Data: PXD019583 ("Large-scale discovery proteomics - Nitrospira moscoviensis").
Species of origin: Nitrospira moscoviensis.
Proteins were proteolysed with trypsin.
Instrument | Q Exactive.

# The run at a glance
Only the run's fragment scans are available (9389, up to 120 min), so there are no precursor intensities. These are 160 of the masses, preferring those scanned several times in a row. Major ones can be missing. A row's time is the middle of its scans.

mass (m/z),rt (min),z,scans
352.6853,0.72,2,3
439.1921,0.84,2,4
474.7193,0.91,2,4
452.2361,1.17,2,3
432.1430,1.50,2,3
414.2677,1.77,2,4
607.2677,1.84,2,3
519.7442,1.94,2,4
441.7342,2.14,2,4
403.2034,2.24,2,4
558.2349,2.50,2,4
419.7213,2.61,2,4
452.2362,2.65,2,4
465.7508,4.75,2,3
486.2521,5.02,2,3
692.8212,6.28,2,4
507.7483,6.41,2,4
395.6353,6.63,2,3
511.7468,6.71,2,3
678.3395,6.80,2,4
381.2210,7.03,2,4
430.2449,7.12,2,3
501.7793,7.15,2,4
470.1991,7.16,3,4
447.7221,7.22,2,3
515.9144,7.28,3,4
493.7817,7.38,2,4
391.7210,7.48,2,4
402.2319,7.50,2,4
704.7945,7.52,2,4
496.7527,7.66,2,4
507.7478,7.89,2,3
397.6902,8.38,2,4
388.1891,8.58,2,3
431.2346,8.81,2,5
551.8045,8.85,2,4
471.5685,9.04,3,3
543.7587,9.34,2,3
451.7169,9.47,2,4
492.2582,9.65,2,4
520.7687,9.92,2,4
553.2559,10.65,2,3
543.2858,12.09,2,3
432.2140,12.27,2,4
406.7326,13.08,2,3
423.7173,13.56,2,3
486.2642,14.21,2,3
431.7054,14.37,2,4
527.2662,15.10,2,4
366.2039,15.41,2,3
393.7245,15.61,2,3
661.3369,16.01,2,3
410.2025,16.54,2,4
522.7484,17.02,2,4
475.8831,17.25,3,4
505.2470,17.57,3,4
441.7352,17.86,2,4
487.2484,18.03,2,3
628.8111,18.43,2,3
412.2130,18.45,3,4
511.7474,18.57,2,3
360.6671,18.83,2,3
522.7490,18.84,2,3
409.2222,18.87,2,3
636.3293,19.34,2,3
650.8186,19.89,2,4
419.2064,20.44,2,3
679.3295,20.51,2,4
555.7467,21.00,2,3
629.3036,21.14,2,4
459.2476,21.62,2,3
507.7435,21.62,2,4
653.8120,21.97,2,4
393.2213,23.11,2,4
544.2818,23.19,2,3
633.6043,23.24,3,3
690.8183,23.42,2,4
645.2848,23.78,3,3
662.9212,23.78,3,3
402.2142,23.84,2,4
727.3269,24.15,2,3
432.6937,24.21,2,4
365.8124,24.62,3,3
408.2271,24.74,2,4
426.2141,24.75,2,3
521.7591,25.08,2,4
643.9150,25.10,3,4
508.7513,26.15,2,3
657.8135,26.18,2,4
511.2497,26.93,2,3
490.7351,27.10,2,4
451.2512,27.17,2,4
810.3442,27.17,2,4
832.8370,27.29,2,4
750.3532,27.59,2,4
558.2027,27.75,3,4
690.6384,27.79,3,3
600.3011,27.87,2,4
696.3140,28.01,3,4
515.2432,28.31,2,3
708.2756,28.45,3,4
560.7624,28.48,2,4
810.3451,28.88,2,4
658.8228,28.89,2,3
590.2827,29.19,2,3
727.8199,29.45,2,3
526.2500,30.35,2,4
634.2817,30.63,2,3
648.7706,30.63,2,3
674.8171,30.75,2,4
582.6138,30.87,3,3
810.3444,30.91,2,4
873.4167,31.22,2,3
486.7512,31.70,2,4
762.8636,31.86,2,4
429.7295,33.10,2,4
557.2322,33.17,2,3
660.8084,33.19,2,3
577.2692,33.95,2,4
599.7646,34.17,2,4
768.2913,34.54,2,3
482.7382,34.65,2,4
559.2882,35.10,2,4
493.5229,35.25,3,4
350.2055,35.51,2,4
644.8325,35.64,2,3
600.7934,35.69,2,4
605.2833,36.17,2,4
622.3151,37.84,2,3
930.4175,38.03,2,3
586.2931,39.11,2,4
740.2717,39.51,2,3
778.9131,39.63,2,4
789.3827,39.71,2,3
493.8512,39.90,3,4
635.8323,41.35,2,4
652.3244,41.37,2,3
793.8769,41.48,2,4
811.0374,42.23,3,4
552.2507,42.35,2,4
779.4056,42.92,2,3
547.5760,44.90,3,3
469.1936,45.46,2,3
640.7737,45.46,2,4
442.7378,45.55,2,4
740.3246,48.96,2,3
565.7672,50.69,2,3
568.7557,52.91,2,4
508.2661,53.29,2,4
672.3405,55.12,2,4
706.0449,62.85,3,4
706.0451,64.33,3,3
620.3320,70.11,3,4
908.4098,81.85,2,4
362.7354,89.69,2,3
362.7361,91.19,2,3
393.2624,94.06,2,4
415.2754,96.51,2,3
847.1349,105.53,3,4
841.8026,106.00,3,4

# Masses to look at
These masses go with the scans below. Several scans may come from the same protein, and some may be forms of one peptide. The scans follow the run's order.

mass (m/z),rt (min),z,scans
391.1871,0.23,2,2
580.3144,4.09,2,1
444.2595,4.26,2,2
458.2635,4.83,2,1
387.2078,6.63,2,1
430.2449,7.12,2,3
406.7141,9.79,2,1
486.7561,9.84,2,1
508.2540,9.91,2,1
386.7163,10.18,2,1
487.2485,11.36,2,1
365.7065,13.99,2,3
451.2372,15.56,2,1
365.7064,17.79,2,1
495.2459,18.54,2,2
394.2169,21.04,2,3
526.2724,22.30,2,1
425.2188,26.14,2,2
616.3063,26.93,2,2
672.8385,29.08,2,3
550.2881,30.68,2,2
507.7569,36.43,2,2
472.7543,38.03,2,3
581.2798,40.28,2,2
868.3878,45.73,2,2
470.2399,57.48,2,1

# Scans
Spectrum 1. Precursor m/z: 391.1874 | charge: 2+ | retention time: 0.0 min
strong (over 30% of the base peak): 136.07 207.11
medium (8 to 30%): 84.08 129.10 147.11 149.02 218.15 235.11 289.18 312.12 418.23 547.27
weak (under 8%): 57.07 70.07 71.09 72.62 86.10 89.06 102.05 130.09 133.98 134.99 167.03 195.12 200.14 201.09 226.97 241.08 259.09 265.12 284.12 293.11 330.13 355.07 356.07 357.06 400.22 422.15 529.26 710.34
Best match: AYEEAAK
P(correct): 99%
Protein: Pyruvate:ferredoxin oxidoreductase delta subunit (PorD) (porD, A0A0K2G8I3)
Fragment annotation: immonium K-NH3 (84.08); immonium E (102.05); y1-H2O (129.10); y1-NH3 (130.09); immonium Y (136.07); y1 (147.11); y2-H2O (200.14); internal-EA (201.09); a2 (207.11); y2 (218.15); b2 (235.11); internal-EE-H2O (241.08); internal-EE (259.09); internal-YE-CO (265.12); y3 (289.18); internal-YE (293.11); internal-EEA-H2O (312.12); internal-EEA (330.13); y4-H2O (400.22); y4 (418.23); internal-YEE (422.15); y5-H2O (529.26); y5 (547.27); y6 (710.34)

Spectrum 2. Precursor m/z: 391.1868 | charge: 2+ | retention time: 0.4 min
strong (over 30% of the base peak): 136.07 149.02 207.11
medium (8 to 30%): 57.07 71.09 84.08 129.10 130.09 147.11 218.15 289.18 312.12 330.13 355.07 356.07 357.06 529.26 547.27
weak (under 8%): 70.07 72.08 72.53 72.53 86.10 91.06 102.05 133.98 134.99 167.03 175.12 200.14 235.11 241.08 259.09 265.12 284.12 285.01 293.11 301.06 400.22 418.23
The same precursor as scan 1 and at about the same time. The peaks in common include scan 1's b2, y1, y2, y3, y4 and y5.
Best match: AYEEAAK
P(correct): 99%
Protein: Pyruvate:ferredoxin oxidoreductase delta subunit (PorD) (porD, A0A0K2G8I3)
Fragment annotation: immonium K-NH3 (84.08); immonium E (102.05); y1-H2O (129.10); y1-NH3 (130.09); immonium Y (136.07); y1 (147.11); y2-H2O (200.14); a2 (207.11); y2 (218.15); b2 (235.11); internal-EE-H2O (241.08); internal-EE (259.09); internal-YE-CO (265.12); y3 (289.18); internal-YE (293.11); internal-EEA-H2O (312.12); internal-EEA (330.13); y4-H2O (400.22); y4 (418.23); y5-H2O (529.26); y5 (547.27)

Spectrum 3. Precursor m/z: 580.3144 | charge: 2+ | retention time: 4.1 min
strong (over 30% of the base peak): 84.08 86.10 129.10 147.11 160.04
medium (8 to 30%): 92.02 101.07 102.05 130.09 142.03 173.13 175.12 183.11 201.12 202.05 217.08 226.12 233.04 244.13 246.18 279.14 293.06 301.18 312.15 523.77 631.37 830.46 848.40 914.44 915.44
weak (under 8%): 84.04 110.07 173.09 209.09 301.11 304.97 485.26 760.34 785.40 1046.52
Best match: LSEAQKQEVK
P(correct): 99%
Protein: Putative Ubiquinone/menaquinone biosynthesis methyltransferase UbiE (NITMOv2_4119, A0A0K2GHU6)
Fragment annotation: immonium E-H2O (84.04); immonium K-NH3 (84.08); immonium L/I (86.10); immonium Q (101.07); immonium E (102.05); y1-H2O (129.10); y1-NH3 (130.09); y1 (147.11); a2 (173.13); b2-H2O (183.11); b2 (201.12); y2 (246.18); b3-H2O (312.15); y4-H2O (485.26); y9(2+) (523.77); y5 (631.37); b7 (785.40); y7 (830.46); b8 (914.44); b8 M+1 (915.44); y9 (1046.52)

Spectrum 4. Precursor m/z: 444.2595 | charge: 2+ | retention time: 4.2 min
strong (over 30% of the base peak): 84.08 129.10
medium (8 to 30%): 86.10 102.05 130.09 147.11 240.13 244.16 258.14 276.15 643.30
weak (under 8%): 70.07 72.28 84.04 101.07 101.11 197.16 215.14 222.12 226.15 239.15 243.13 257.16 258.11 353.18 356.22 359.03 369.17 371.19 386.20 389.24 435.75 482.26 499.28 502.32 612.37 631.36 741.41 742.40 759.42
Best match: KQELIEK
P(correct): 99%
Protein: 2-oxoglutarate:ferredoxin oxidoreductase, gamma subunit (forC, A0A0K2G856)
Fragment annotation: immonium E-H2O (84.04); immonium K-NH3 (84.08); immonium L/I (86.10); immonium Q (101.07); a1 (101.11); immonium E (102.05); y1-H2O (129.10); y1-NH3 (130.09); y1 (147.11); internal-EL-CO (215.14); b2-H2O (239.15); b2-NH3 (240.13); internal-EL (243.13); b2 (257.16); internal-QE (258.11); y2-H2O (258.14); y2 (276.15); internal-QEL-H2O (353.18); internal-ELI (356.22); b3-NH3 (369.17); internal-QEL (371.19); b3 (386.20); y3 (389.24); parent-NH3(2+) (435.75); b4-NH3 (482.26); b4 (499.28); y4 (502.32); b5 (612.37); y5 (631.36); b6 (741.41); y6 (759.42)

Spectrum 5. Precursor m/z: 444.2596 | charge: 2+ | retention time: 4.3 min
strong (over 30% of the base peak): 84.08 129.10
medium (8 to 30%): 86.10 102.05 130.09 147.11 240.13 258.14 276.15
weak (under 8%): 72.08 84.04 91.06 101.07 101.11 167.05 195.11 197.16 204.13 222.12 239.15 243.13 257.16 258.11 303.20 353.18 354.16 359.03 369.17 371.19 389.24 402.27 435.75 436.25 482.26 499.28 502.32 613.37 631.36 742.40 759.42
The same precursor as scan 4 and at about the same time. The peaks in common include that scan's b2, b4, y1, y2, y3, y4, y5 and y6.
Best match: KQELIEK
P(correct): 99%
Protein: 2-oxoglutarate:ferredoxin oxidoreductase, gamma subunit (forC, A0A0K2G856)
Fragment annotation: immonium E-H2O (84.04); immonium K-NH3 (84.08); immonium L/I (86.10); immonium Q (101.07); a1 (101.11); immonium E (102.05); y1-H2O (129.10); y1-NH3 (130.09); y1 (147.11); b2-H2O (239.15); b2-NH3 (240.13); b2 (257.16); y2-H2O (258.14); y2 (276.15); internal-QEL-H2O (353.18); b3-NH3 (369.17); internal-QEL (371.19); y3 (389.24); parent-NH3(2+) (435.75); b4-NH3 (482.26); b4 (499.28); y4 (502.32); y5 (631.36); y6-NH3 (742.40); y6 (759.42)

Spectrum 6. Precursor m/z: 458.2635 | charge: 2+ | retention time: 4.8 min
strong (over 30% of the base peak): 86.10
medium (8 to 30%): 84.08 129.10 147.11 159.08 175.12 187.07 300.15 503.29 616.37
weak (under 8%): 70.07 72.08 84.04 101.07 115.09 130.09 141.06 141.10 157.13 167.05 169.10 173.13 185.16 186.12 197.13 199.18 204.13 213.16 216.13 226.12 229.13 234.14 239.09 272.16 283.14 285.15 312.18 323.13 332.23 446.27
Best match: DAILGNK[Carbamidomethyl]K
P(correct): 75%
Protein: Viral histone-like protein (hupB, A0A0K2GIF8), if the peptide is right
Fragment annotation: immonium K-NH3 (84.08); immonium L/I (86.10); y1-H2O (129.10); y1-NH3 (130.09); y1 (147.11); a2 (159.08); b2 (187.07); a3 (272.16); internal-LGN (285.15); b3 (300.15); y2 (332.23); y3 (446.27); y4 (503.29); y5 (616.37)

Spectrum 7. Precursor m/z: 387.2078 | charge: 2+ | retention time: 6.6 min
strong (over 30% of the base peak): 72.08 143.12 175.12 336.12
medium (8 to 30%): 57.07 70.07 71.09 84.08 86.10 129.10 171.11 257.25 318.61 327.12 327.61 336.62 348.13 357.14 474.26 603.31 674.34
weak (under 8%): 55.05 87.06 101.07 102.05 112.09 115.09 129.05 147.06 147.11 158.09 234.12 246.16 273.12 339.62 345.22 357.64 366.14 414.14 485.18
Best match: VAEEVAR
P(correct): 90%
Next best: VAELADR (10%)
The evidence is split between these peptides.
Protein: histidine kinase (NITMOv2_4093, A0A0K2GHQ3)
Fragment annotation, assuming the first: immonium V (72.08); immonium E (102.05); immonium R-NH3 (112.09); a2 (143.12); y1-NH3 (158.09); b2 (171.11); y1 (175.12); y2 (246.16); y3 (345.22); y4 (474.26); y5 (603.31); y6 (674.34)

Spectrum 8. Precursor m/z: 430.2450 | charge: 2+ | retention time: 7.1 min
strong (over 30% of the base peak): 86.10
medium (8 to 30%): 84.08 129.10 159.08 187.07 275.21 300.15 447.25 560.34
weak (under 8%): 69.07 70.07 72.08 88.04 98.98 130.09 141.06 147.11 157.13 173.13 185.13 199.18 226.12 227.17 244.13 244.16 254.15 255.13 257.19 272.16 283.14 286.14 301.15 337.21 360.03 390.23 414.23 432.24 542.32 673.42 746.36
Best match: DAILGN[Deamidated]KK
P(correct): 99%
Protein: Viral histone-like protein (hupB, A0A0K2GIF8)
Fragment annotation: immonium K-NH3 (84.08); immonium L/I (86.10); a1 (88.04); y1-H2O (129.10); y1-NH3 (130.09); y1 (147.11); internal-AI-CO (157.13); a2 (159.08); internal-AI (185.13); b2 (187.07); internal-IL-CO (199.18); internal-IL (227.17); internal-N[Deamidated]K (244.13); y2-H2O (257.19); a3 (272.16); y2 (275.21); internal-LGN[Deamidated] (286.14); b3 (300.15); internal-GN[Deamidated]K (301.15); y6(2+) (337.21); y3 (390.23); internal-LGN[Deamidated]K (414.23); y4 (447.25); y5 (560.34); y6 (673.42)

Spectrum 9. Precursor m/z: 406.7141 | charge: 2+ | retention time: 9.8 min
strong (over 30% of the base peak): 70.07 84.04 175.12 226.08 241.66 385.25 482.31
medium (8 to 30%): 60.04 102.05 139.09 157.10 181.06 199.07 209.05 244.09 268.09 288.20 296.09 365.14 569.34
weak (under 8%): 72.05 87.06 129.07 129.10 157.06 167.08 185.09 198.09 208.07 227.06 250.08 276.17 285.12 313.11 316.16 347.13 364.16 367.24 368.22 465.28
Best match: ENSPPLR
P(correct): 99%
Protein: Uncharacterized protein (NITMOv2_4347, A0A0K2GID2)
Fragment annotation: immonium S (60.04); immonium P (70.07); immonium E-H2O (84.04); immonium N (87.06); a1 (102.05); internal-SP-CO (157.10); internal-SP-H2O (167.08); y1 (175.12); internal-SP (185.09); b2-H2O (226.08); b2-NH3 (227.06); y4(2+) (241.66); b2 (244.09); y5-H2O(2+) (276.17); y2 (288.20); b3-H2O (313.11); y3-H2O (367.24); y3-NH3 (368.22); y3 (385.25); y4-NH3 (465.28); y4 (482.31); y5 (569.34)

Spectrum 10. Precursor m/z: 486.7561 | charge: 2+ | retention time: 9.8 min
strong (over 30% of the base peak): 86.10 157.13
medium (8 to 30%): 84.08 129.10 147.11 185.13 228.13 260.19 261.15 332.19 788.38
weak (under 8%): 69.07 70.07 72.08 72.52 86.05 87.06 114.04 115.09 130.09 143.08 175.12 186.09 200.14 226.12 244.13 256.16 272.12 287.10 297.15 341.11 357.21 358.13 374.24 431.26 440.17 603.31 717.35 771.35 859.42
Best match: IAANGDVANK
P(correct): 99%
Protein: Methylthioribose-1-phosphate isomerase (mtnA, A0A0K2GCA0)
Fragment annotation: immonium V (72.08); immonium K-NH3 (84.08); immonium L/I (86.10); immonium N (87.06); internal-AA-CO (115.09); y1-H2O (129.10); y1-NH3 (130.09); internal-AA (143.08); y1 (147.11); a2 (157.13); b2 (185.13); internal-AN (186.09); y2-NH3 (244.13); b3 (256.16); y2 (261.15); internal-GDV (272.12); internal-NGD (287.10); y3 (332.19); internal-ANGD (358.13); y4 (431.26); y6 (603.31); y7 (717.35); y8-NH3 (771.35); y8 (788.38); y9 (859.42)

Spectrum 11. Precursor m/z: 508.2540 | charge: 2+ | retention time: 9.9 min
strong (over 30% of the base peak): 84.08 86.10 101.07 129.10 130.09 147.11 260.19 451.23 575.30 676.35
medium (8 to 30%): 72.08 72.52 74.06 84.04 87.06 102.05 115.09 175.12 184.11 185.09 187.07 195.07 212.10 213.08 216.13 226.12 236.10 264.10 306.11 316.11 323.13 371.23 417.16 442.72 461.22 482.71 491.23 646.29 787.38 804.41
Best match: NPQTGEEIK
P(correct): 99%
Protein: Viral histone-like protein (hupB, A0A0K2GIF8)
Fragment annotation: immonium T (74.06); immonium E-H2O (84.04); immonium K-NH3 (84.08); immonium L/I (86.10); a1 (87.06); immonium Q (101.07); immonium E (102.05); y1-H2O (129.10); y1-NH3 (130.09); y1 (147.11); a2 (184.11); internal-GE (187.07); b2-NH3 (195.07); b2 (212.10); internal-PQ (226.12); y2 (260.19); internal-GEE (316.11); b3-NH3 (323.13); y3-H2O (371.23); internal-TGEE (417.16); y8-NH3(2+) (442.72); y8(2+) (451.23); y5 (575.30); y6 (676.35); y7-NH3 (787.38); y7 (804.41)

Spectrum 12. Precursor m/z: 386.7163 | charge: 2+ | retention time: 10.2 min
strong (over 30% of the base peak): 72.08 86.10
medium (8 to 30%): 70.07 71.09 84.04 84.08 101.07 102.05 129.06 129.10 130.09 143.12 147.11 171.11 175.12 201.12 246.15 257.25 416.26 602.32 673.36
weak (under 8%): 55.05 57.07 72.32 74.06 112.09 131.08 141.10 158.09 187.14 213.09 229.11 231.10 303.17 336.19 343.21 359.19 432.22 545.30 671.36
Best match: VAGEIGAR
P(correct): 99%
Protein: Asparagine synthetase domain-containing protein (NITMOv2_4178, A0A0K2GHW5)
Fragment annotation: immonium V (72.08); immonium E-H2O (84.04); immonium L/I (86.10); internal-AG-CO (101.07); immonium E (102.05); immonium R-NH3 (112.09); internal-AG (129.06); a2 (143.12); y1-NH3 (158.09); b2 (171.11); y1 (175.12); y2 (246.15); y3 (303.17); y4 (416.26); y5 (545.30); y6 (602.32); y7 (673.36)

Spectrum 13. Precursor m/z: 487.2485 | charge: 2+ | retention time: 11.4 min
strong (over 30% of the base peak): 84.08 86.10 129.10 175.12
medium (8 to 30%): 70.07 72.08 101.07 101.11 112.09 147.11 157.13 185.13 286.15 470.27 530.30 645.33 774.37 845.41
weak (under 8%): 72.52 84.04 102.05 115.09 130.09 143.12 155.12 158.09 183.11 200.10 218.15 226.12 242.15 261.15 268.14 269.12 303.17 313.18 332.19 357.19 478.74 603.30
Compared with scan 10, the neutral mass is about 0.98 Da heavier. The peaks in common include scan 10's b2, y1, y2, y3 and y6.
Best match: IAAN[Deamidated]GDVANK
P(correct): 75%
Protein: Methylthioribose-1-phosphate isomerase (mtnA, A0A0K2GCA0), if the peptide is right
Fragment annotation: immonium V (72.08); immonium K-NH3 (84.08); immonium L/I (86.10); immonium K (101.11); y1-H2O (129.10); y1-NH3 (130.09); y1 (147.11); a2 (157.13); b2 (185.13); y2 (261.15); y3 (332.19); parent-NH3(2+) (478.74); y6 (603.30)

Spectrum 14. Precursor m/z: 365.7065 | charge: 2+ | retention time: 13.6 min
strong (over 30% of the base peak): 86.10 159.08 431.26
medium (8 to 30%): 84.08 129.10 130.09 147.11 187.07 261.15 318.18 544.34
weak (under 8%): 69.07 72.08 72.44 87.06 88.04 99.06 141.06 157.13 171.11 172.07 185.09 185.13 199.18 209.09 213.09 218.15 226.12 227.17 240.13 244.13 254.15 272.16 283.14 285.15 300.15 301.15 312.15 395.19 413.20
Against scan 8, this peptide measures about 129.08 Da lighter. Recurring here: that scan's b2, b3 and y1. Shifted by that mass: scan 8's y3 to 261.15 (y2 here), y4 to 318.18 (y3 here), y5 to 431.26 (y4 here), y6 to 544.34 (y5 here).
Best match: DAILGNK
P(correct): 99%
Protein: Viral histone-like protein (hupB, A0A0K2GIF8)
Fragment annotation: immonium K-NH3 (84.08); immonium L/I (86.10); immonium N (87.06); a1 (88.04); y1-H2O (129.10); y1-NH3 (130.09); y1 (147.11); internal-AI-CO (157.13); a2 (159.08); internal-LG (171.11); internal-GN (172.07); internal-AI (185.13); b2 (187.07); internal-IL-CO (199.18); internal-IL (227.17); y2-NH3 (244.13); y2 (261.15); a3 (272.16); internal-LGN (285.15); b3 (300.15); y3-NH3 (301.15); y3 (318.18); y4 (431.26); y5 (544.34)

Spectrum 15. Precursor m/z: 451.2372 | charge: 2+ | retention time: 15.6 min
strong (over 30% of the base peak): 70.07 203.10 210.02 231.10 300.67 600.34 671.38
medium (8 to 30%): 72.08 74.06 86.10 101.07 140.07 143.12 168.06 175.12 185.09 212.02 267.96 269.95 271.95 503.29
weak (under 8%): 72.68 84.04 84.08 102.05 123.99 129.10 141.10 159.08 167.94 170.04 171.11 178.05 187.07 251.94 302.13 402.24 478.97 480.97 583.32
Best match: TEAPTNLR
P(correct): 99%
Protein: Putative RNA polymerase sigma-E factor (Sigma-24) (NITMOv2_4588, A0A0K2GJ48)
Fragment annotation: immonium P (70.07); a1 (74.06); immonium E-H2O (84.04); immonium L/I (86.10); immonium E (102.05); y1 (175.12); a2 (203.10); b2 (231.10); y5(2+) (300.67); b3 (302.13); y3 (402.24); y4 (503.29); y5-NH3 (583.32); y5 (600.34); y6 (671.38)

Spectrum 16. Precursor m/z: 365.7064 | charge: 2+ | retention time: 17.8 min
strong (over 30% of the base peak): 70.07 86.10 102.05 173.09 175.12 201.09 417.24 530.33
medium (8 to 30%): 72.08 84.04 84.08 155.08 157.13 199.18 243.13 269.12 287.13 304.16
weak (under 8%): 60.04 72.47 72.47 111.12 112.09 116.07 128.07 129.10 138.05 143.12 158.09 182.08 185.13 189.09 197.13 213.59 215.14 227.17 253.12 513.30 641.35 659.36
Best match: AIEAAQK
P(correct): 25%
Protein: Cell division protein FtsZ (ftsZ, A0A0K2G883), if the peptide is right
Fragment annotation: immonium E-H2O (84.04); immonium K-NH3 (84.08); immonium L/I (86.10); immonium E (102.05); y1-H2O (129.10); a2 (157.13); b2 (185.13); y4 (417.24); y6-H2O (641.35); y6 (659.36)

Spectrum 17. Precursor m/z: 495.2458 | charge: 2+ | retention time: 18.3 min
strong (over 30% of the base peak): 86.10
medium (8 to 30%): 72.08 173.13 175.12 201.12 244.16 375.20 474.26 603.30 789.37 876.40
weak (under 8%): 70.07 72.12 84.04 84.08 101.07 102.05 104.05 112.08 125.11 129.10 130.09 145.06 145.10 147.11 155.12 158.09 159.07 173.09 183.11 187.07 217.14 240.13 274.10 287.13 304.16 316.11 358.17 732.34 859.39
Best match: LSGEEVAER
P(correct): 99%
Protein: Uncharacterized protein (NITMOv2_2317, A0A0K2GDP4)
Fragment annotation: immonium V (72.08); immonium E-H2O (84.04); immonium L/I (86.10); immonium E (102.05); internal-SG (145.06); y1-NH3 (158.09); internal-GE-CO (159.07); a2 (173.13); y1 (175.12); b2-H2O (183.11); internal-GE (187.07); b2 (201.12); b3-H2O (240.13); internal-SGE (274.10); y2-NH3 (287.13); y2 (304.16); internal-GEE (316.11); y3-NH3 (358.17); y3 (375.20); y4 (474.26); y5 (603.30); y6 (732.34); y7 (789.37); y8 (876.40)

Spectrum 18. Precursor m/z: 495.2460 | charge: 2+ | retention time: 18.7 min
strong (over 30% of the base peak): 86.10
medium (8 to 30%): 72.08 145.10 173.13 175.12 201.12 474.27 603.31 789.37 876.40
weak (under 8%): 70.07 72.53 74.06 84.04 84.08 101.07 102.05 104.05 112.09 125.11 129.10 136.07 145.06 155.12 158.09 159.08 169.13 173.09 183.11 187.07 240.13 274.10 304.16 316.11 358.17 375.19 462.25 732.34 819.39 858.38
The same precursor as scan 17 and at about the same time. Recurring here: that scan's y1, y2, y3, y4, y5, y6, y7 and y8.
Best match: LSGEEVAER
P(correct): 99%
Protein: Uncharacterized protein (NITMOv2_2317, A0A0K2GDP4)
Fragment annotation: immonium V (72.08); immonium E-H2O (84.04); immonium L/I (86.10); immonium E (102.05); immonium R-NH3 (112.09); internal-SG (145.06); y1-NH3 (158.09); internal-GE-CO (159.08); a2 (173.13); y1 (175.12); b2-H2O (183.11); internal-GE (187.07); b2 (201.12); b3-H2O (240.13); internal-SGE (274.10); y2 (304.16); internal-GEE (316.11); y3-NH3 (358.17); y3 (375.19); y4 (474.27); y5 (603.31); y6 (732.34); y7 (789.37); y8 (876.40)

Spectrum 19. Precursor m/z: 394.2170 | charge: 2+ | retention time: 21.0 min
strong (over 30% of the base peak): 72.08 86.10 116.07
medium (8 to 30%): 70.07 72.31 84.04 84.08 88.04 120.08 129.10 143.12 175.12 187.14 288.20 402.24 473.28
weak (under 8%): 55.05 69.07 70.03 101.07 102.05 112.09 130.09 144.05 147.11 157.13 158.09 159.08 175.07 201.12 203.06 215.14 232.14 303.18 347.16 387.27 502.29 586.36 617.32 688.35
Best match: VADDVLR
P(correct): 99%
Protein: Cell division protein FtsZ (ftsZ, A0A0K2G883)
Fragment annotation: immonium V (72.08); immonium L/I (86.10); immonium D (88.04); immonium R-NH3 (112.09); a2 (143.12); y1-NH3 (158.09); y1 (175.12); y2 (288.20); y3 (387.27); y4 (502.29); y5 (617.32); y6 (688.35)

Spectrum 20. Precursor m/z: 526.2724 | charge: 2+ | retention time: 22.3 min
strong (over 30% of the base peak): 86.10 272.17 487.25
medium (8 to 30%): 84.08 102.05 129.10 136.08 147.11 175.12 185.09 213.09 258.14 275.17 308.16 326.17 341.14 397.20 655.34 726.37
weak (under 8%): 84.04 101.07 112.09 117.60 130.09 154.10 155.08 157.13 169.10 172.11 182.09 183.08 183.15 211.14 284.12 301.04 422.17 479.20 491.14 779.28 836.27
Best match: DPLAPAPDQK
P(correct): 99%
Protein: histidine kinase (NITMOv2_4093, A0A0K2GHQ3)
Fragment annotation: immonium Q-NH3 (84.04); immonium K-NH3 (84.08); immonium L/I (86.10); immonium Q (101.07); y1-H2O (129.10); y1-NH3 (130.09); y1 (147.11); internal-AP (169.10); internal-PL-CO (183.15); a2 (185.09); internal-PL (211.14); b2 (213.09); y2-NH3 (258.14); y2 (275.17); internal-APD (284.12); b3-H2O (308.16); b3 (326.17); internal-PDQ (341.14); b4 (397.20); y4 (487.25); y6 (655.34); y7 (726.37)

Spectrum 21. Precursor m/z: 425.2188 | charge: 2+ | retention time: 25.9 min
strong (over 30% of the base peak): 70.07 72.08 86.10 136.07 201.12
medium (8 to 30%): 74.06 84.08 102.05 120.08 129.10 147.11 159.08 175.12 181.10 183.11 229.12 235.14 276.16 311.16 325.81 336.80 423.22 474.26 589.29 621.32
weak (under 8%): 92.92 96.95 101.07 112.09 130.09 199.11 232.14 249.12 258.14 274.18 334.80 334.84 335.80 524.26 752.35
Best match: LDPTFEK
P(correct): 90%
Protein: Ribbon-helix-helix protein, copG family (NITMOv2_0789, A0A0K2G8N5)
Fragment annotation: immonium P (70.07); immonium T (74.06); immonium K-NH3 (84.08); immonium L/I (86.10); immonium E (102.05); immonium F (120.08); y1-H2O (129.10); y1-NH3 (130.09); y1 (147.11); internal-PT-H2O (181.10); internal-PT (199.11); a2 (201.12); b2 (229.12); internal-TF (249.12); y2-H2O (258.14); y2 (276.16); y5(2+) (311.16); y3 (423.22); y5 (621.32)

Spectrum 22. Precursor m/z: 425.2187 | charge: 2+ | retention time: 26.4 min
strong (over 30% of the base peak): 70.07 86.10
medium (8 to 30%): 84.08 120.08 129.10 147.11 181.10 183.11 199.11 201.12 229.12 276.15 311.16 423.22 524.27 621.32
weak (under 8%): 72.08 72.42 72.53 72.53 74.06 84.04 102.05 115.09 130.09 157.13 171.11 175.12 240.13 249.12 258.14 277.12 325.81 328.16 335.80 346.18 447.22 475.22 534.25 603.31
The same precursor as scan 21 and at about the same time. The peaks in common include that scan's b2, y1, y2, y3, y5 and y5(2+).
Best match: LDPTFEK
P(correct): 99%
Protein: Ribbon-helix-helix protein, copG family (NITMOv2_0789, A0A0K2G8N5)
Fragment annotation: immonium P (70.07); immonium T (74.06); immonium E-H2O (84.04); immonium K-NH3 (84.08); immonium L/I (86.10); immonium E (102.05); immonium F (120.08); y1-H2O (129.10); y1-NH3 (130.09); y1 (147.11); internal-PT-CO (171.11); internal-PT-H2O (181.10); internal-PT (199.11); a2 (201.12); b2 (229.12); internal-TF (249.12); y2-H2O (258.14); y2 (276.15); internal-FE (277.12); y5(2+) (311.16); internal-PTF-H2O (328.16); internal-PTF (346.18); y3 (423.22); internal-PTFE (475.22); y4 (524.27); y5-H2O (603.31); y5 (621.32)

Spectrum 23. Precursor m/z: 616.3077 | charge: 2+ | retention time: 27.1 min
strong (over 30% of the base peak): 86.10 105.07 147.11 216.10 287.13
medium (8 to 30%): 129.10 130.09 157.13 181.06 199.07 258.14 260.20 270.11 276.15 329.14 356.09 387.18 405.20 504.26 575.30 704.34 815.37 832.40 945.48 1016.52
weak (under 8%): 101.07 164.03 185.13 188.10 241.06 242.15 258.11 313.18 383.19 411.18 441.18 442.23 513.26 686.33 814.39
Best match: SQAIQEAVEEK
P(correct): 99%
Protein: Ribbon-helix-helix protein, copG family (NITMOv2_0789, A0A0K2G8N5)
Fragment annotation: immonium L/I (86.10); immonium Q (101.07); y1-H2O (129.10); y1-NH3 (130.09); y1 (147.11); internal-AI-CO (157.13); internal-AI (185.13); a2 (188.10); b2-NH3 (199.07); b2 (216.10); internal-IQ (242.15); internal-QE (258.11); y2-H2O (258.14); b3-NH3 (270.11); y2 (276.15); b3 (287.13); internal-QAI (313.18); internal-QEA (329.14); b4-NH3 (383.19); y3-H2O (387.18); y3 (405.20); internal-AIQE (442.23); y4 (504.26); y5 (575.30); y6-H2O (686.33); y6 (704.34); y7-H2O (814.39); y7-NH3 (815.37); y7 (832.40); y8 (945.48); y9 (1016.52)

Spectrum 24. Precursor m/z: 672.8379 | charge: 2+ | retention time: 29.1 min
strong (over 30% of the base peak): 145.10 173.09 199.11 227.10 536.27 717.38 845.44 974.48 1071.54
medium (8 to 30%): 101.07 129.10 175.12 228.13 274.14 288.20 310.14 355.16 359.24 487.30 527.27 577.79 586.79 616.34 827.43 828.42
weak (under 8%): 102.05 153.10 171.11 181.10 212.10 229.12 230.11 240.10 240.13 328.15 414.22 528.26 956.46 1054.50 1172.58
Best match: TATPEQTEQALR
P(correct): 99%
Protein: Endonuclease III (nth, A0A0K2GJT8)
Fragment annotation: immonium Q (101.07); immonium E (102.05); a2 (145.10); internal-TP-CO (171.11); b2 (173.09); y1 (175.12); internal-TP-H2O (181.10); internal-TP (199.11); internal-QT-H2O (212.10); internal-PE (227.10); internal-QT (230.11); b3 (274.14); y2 (288.20); internal-TPE-H2O (310.14); internal-TPE (328.15); internal-PEQ (355.16); y3 (359.24); y7-H2O(2+) (414.22); y4 (487.30); y9-H2O(2+) (527.27); y9(2+) (536.27); y10-H2O(2+) (577.79); y10(2+) (586.79); y5 (616.34); y6 (717.38); y7-H2O (827.43); y7-NH3 (828.42); y7 (845.44); y8 (974.48); y9-NH3 (1054.50); y9 (1071.54); y10 (1172.58)

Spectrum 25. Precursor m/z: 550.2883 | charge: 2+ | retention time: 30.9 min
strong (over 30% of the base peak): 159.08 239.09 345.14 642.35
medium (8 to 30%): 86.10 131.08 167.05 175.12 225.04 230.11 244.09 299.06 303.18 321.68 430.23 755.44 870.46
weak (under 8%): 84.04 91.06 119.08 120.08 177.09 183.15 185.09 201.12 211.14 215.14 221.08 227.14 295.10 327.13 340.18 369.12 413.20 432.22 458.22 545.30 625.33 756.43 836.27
Best match: TGADIPIEQR
P(correct): 99%
Protein: Methylthioribose-1-phosphate isomerase (mtnA, A0A0K2GCA0)
Fragment annotation: immonium E-H2O (84.04); immonium L/I (86.10); a2 (131.08); b2 (159.08); y1 (175.12); internal-IP-CO (183.15); internal-IP (211.14); b3 (230.11); internal-GAD (244.09); y2 (303.18); y5(2+) (321.68); b4-H2O (327.13); internal-PIE (340.18); b4 (345.14); a5 (430.23); y3 (432.22); b5 (458.22); y4 (545.30); y5-NH3 (625.33); y5 (642.35); y6 (755.44); y7 (870.46)

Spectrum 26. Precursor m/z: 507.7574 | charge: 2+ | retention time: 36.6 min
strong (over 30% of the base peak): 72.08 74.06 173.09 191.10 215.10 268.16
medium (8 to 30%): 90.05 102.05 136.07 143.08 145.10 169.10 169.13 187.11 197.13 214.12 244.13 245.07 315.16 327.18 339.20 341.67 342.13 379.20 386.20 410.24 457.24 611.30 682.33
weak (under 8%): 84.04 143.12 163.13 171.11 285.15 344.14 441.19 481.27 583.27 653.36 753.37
Best match: VDEPVAAAATA
P(correct): 99%
Protein: 2-oxoglutarate:ferredoxin oxidoreductase, gamma subunit (forC, A0A0K2G856)
Fragment annotation: immonium V (72.08); immonium T (74.06); immonium E-H2O (84.04); y1 (90.05); immonium E (102.05); internal-AA (143.08); internal-VA-CO (143.12); internal-PV-CO (169.13); internal-VA (171.11); y2-H2O (173.09); a2 (187.11); y2 (191.10); internal-PV (197.13); internal-AAA (214.12); b2 (215.10); y3-H2O (244.13); internal-DE (245.07); internal-PVA (268.16); internal-AAAA (285.15); y4-H2O (315.16); internal-PVAA (339.20); internal-DEP (342.13); b3 (344.14); y5-H2O (386.20); internal-PVAAA (410.24); b4 (441.19); y6-H2O (457.24); internal-PVAAAA (481.27); b6 (611.30); y8-H2O (653.36); b7 (682.33); b8 (753.37)

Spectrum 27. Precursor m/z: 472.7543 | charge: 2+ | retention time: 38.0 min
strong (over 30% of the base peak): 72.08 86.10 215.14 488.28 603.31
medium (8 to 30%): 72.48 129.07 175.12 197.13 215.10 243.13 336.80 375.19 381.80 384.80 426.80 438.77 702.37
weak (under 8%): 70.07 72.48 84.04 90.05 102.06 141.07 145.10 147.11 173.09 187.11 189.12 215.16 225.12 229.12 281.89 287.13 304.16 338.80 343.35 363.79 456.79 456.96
Best match: EIVDLAER
P(correct): 99%
Protein: Dihydrolipoamide acetyltransferase component of pyruvate dehydrogenase complex (NITMOv2_0058, A0A0K2G6E4)
Fragment annotation: immonium V (72.08); immonium E-H2O (84.04); immonium L/I (86.10); a1 (102.06); y1 (175.12); internal-VD-CO (187.11); internal-VD (215.10); a2 (215.14); b2-H2O (225.12); internal-DL (229.12); b2 (243.13); y2-NH3 (287.13); y2 (304.16); y3 (375.19); y4 (488.28); y5 (603.31); y6 (702.37)

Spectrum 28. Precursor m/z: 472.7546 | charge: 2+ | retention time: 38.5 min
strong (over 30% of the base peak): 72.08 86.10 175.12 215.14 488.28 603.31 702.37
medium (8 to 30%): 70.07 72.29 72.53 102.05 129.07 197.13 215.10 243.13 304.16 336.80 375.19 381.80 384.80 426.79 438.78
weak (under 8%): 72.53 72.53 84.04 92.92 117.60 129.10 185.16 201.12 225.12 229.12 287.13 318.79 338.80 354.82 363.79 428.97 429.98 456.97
The same precursor as scan 27 and at about the same time. The peaks in common include scan 27's b2, y1, y2, y3, y4, y5 and y6.
Best match: EIVDLAER
P(correct): 99%
Protein: Dihydrolipoamide acetyltransferase component of pyruvate dehydrogenase complex (NITMOv2_0058, A0A0K2G6E4)
Fragment annotation: immonium V (72.08); immonium E-H2O (84.04); immonium L/I (86.10); a1 (102.05); y1 (175.12); internal-DL-CO (201.12); internal-VD (215.10); a2 (215.14); b2-H2O (225.12); internal-DL (229.12); b2 (243.13); y2-NH3 (287.13); y2 (304.16); y3 (375.19); y4 (488.28); y5 (603.31); y6 (702.37)

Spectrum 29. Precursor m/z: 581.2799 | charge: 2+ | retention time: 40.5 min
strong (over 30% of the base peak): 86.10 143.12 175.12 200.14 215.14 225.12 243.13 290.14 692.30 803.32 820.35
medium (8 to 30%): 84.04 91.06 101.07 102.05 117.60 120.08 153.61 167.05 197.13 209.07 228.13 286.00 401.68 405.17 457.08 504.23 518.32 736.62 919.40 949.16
Best match: ELVQGMVDDR
P(correct): 99%
Protein: Uncharacterized protein (NITMOv2_2317, A0A0K2GDP4)
Fragment annotation: immonium E-H2O (84.04); immonium L/I (86.10); immonium Q (101.07); a1 (102.05); y1 (175.12); internal-VQ-CO (200.14); a2 (215.14); b2-H2O (225.12); internal-VQ (228.13); b2 (243.13); y2 (290.14); y7-H2O(2+) (401.68); y3 (405.17); y4 (504.23); y6 (692.30); y7-NH3 (803.32); y7 (820.35)

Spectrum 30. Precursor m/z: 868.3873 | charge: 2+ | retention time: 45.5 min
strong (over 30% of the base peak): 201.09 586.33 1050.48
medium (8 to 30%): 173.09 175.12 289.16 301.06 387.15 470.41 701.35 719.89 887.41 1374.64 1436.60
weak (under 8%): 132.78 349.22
Best match: AEVGDDVYGEDPTVNR
P(correct): 99%
Protein: L-allo-threonine aldolase (ltaA, A0A0K2GAZ3)
Fragment annotation: a2 (173.09); y1 (175.12); b2 (201.09); y2 (289.16); internal-VGDD (387.15); y5 (586.33); y6 (701.35); y8 (887.41); y9 (1050.48); y13 (1436.60)

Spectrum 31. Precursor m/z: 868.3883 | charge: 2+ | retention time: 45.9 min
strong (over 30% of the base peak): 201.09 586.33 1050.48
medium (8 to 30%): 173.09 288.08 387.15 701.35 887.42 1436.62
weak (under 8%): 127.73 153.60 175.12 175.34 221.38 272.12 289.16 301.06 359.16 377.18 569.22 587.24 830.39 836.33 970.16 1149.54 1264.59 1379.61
Same precursor as scan 30 and at about the same time. The peaks in common include that scan's b2, y1, y2, y5, y6, y8, y9 and y13.
Best match: AEVGDDVYGEDPTVNR
P(correct): 99%
Protein: L-allo-threonine aldolase (ltaA, A0A0K2GAZ3)
Fragment annotation: a2 (173.09); y1 (175.12); b2 (201.09); internal-VGD (272.12); y2 (289.16); internal-VGDD (387.15); b6-H2O (569.22); y5 (586.33); y6 (701.35); y7 (830.39); y8 (887.42); y9 (1050.48); y10 (1149.54); y11 (1264.59); y12 (1379.61); y13 (1436.62)

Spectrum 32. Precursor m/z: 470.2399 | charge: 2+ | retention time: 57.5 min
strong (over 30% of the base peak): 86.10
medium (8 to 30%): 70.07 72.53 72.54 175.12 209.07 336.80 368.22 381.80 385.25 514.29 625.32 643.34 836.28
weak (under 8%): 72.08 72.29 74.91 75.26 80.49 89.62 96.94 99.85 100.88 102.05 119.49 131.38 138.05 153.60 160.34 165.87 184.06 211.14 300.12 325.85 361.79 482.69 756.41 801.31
Best match: no reliable match

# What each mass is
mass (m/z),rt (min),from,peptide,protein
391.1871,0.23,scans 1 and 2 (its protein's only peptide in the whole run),AYEEAAK,porD (rests on one peptide)
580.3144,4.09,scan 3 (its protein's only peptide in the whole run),LSEAQKQEVK,Putative Ubiquinone/menaquinone biosynthesis methyltransferase UbiE (A0A0K2GHU6) (rests on one peptide)
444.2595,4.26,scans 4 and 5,KQELIEK,forC
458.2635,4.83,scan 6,DAILGNK[Carbamidomethyl]K (uncertain),"hupB, if the peptide is right"
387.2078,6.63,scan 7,VAEEVAR,histidine kinase (A0A0K2GHQ3)
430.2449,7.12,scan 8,DAILGN[Deamidated]KK,hupB
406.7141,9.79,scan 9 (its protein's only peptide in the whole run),ENSPPLR,Uncharacterized protein (A0A0K2GID2) (rests on one peptide)
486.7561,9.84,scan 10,IAANGDVANK,mtnA
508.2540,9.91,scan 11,NPQTGEEIK,hupB
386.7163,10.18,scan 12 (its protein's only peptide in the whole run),VAGEIGAR,Asparagine synthetase domain-containing protein (A0A0K2GHW5) (rests on one peptide)
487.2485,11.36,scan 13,IAAN[Deamidated]GDVANK (uncertain),"mtnA, if the peptide is right"
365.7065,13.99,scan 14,DAILGNK,hupB
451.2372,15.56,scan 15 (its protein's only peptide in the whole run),TEAPTNLR,Putative RNA polymerase sigma-E factor (Sigma-24) (A0A0K2GJ48) (rests on one peptide)
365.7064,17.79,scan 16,AIEAAQK (only a guess),"ftsZ, if the peptide is right"
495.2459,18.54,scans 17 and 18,LSGEEVAER,Uncharacterized protein (A0A0K2GDP4)
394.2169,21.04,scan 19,VADDVLR,ftsZ
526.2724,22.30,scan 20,DPLAPAPDQK,histidine kinase (A0A0K2GHQ3)
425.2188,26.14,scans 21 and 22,LDPTFEK,"Ribbon-helix-helix protein, copG family (A0A0K2G8N5)"
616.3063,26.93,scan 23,SQAIQEAVEEK,"Ribbon-helix-helix protein, copG family (A0A0K2G8N5)"
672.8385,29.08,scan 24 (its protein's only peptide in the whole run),TATPEQTEQALR,nth (rests on one peptide)
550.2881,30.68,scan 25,TGADIPIEQR,mtnA
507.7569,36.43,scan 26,VDEPVAAAATA,forC
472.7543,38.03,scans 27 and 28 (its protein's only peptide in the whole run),EIVDLAER,Dihydrolipoamide acetyltransferase component of pyruvate dehydrogenase complex (A0A0K2G6E4) (rests on one peptide)
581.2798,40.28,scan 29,ELVQGMVDDR,Uncharacterized protein (A0A0K2GDP4)
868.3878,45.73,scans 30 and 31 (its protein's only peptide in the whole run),AEVGDDVYGEDPTVNR,ltaA (rests on one peptide)
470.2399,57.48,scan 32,unknown,-

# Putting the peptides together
- Scans 4, 5 and 26: 2 peptides of 2-oxoglutarate:ferredoxin oxidoreductase, gamma subunit (forC, A0A0K2G856). These scans cover residues 198-204 and 229-239 of its 239 residues.
- Scans 7 and 20: 2 peptides of histidine kinase (NITMOv2_4093, A0A0K2GHQ3). These scans cover residues 70-76 and 526-535 of its 830 residues.
- Scans 8, 11 and 14: 3 peptides of Viral histone-like protein (hupB, A0A0K2GIF8). These scans cover residues 64-72 and 89-96 of its 96 residues. Scan 6 may belong here too.
- Scans 10 and 25: 2 peptides of Methylthioribose-1-phosphate isomerase (mtnA, A0A0K2GCA0). These scans cover residues 238-247 and 279-288 of its 342 residues. Scan 13 may belong here too.
- Scans 17, 18 and 29: 2 peptides of Uncharacterized protein (NITMOv2_2317, A0A0K2GDP4). These scans cover residues 13-22 and 54-62 of its 67 residues.
- Scans 21, 22 and 23: 2 peptides of Ribbon-helix-helix protein, copG family (NITMOv2_0789, A0A0K2G8N5). These scans cover residues 31-41 and 57-63 of its 80 residues.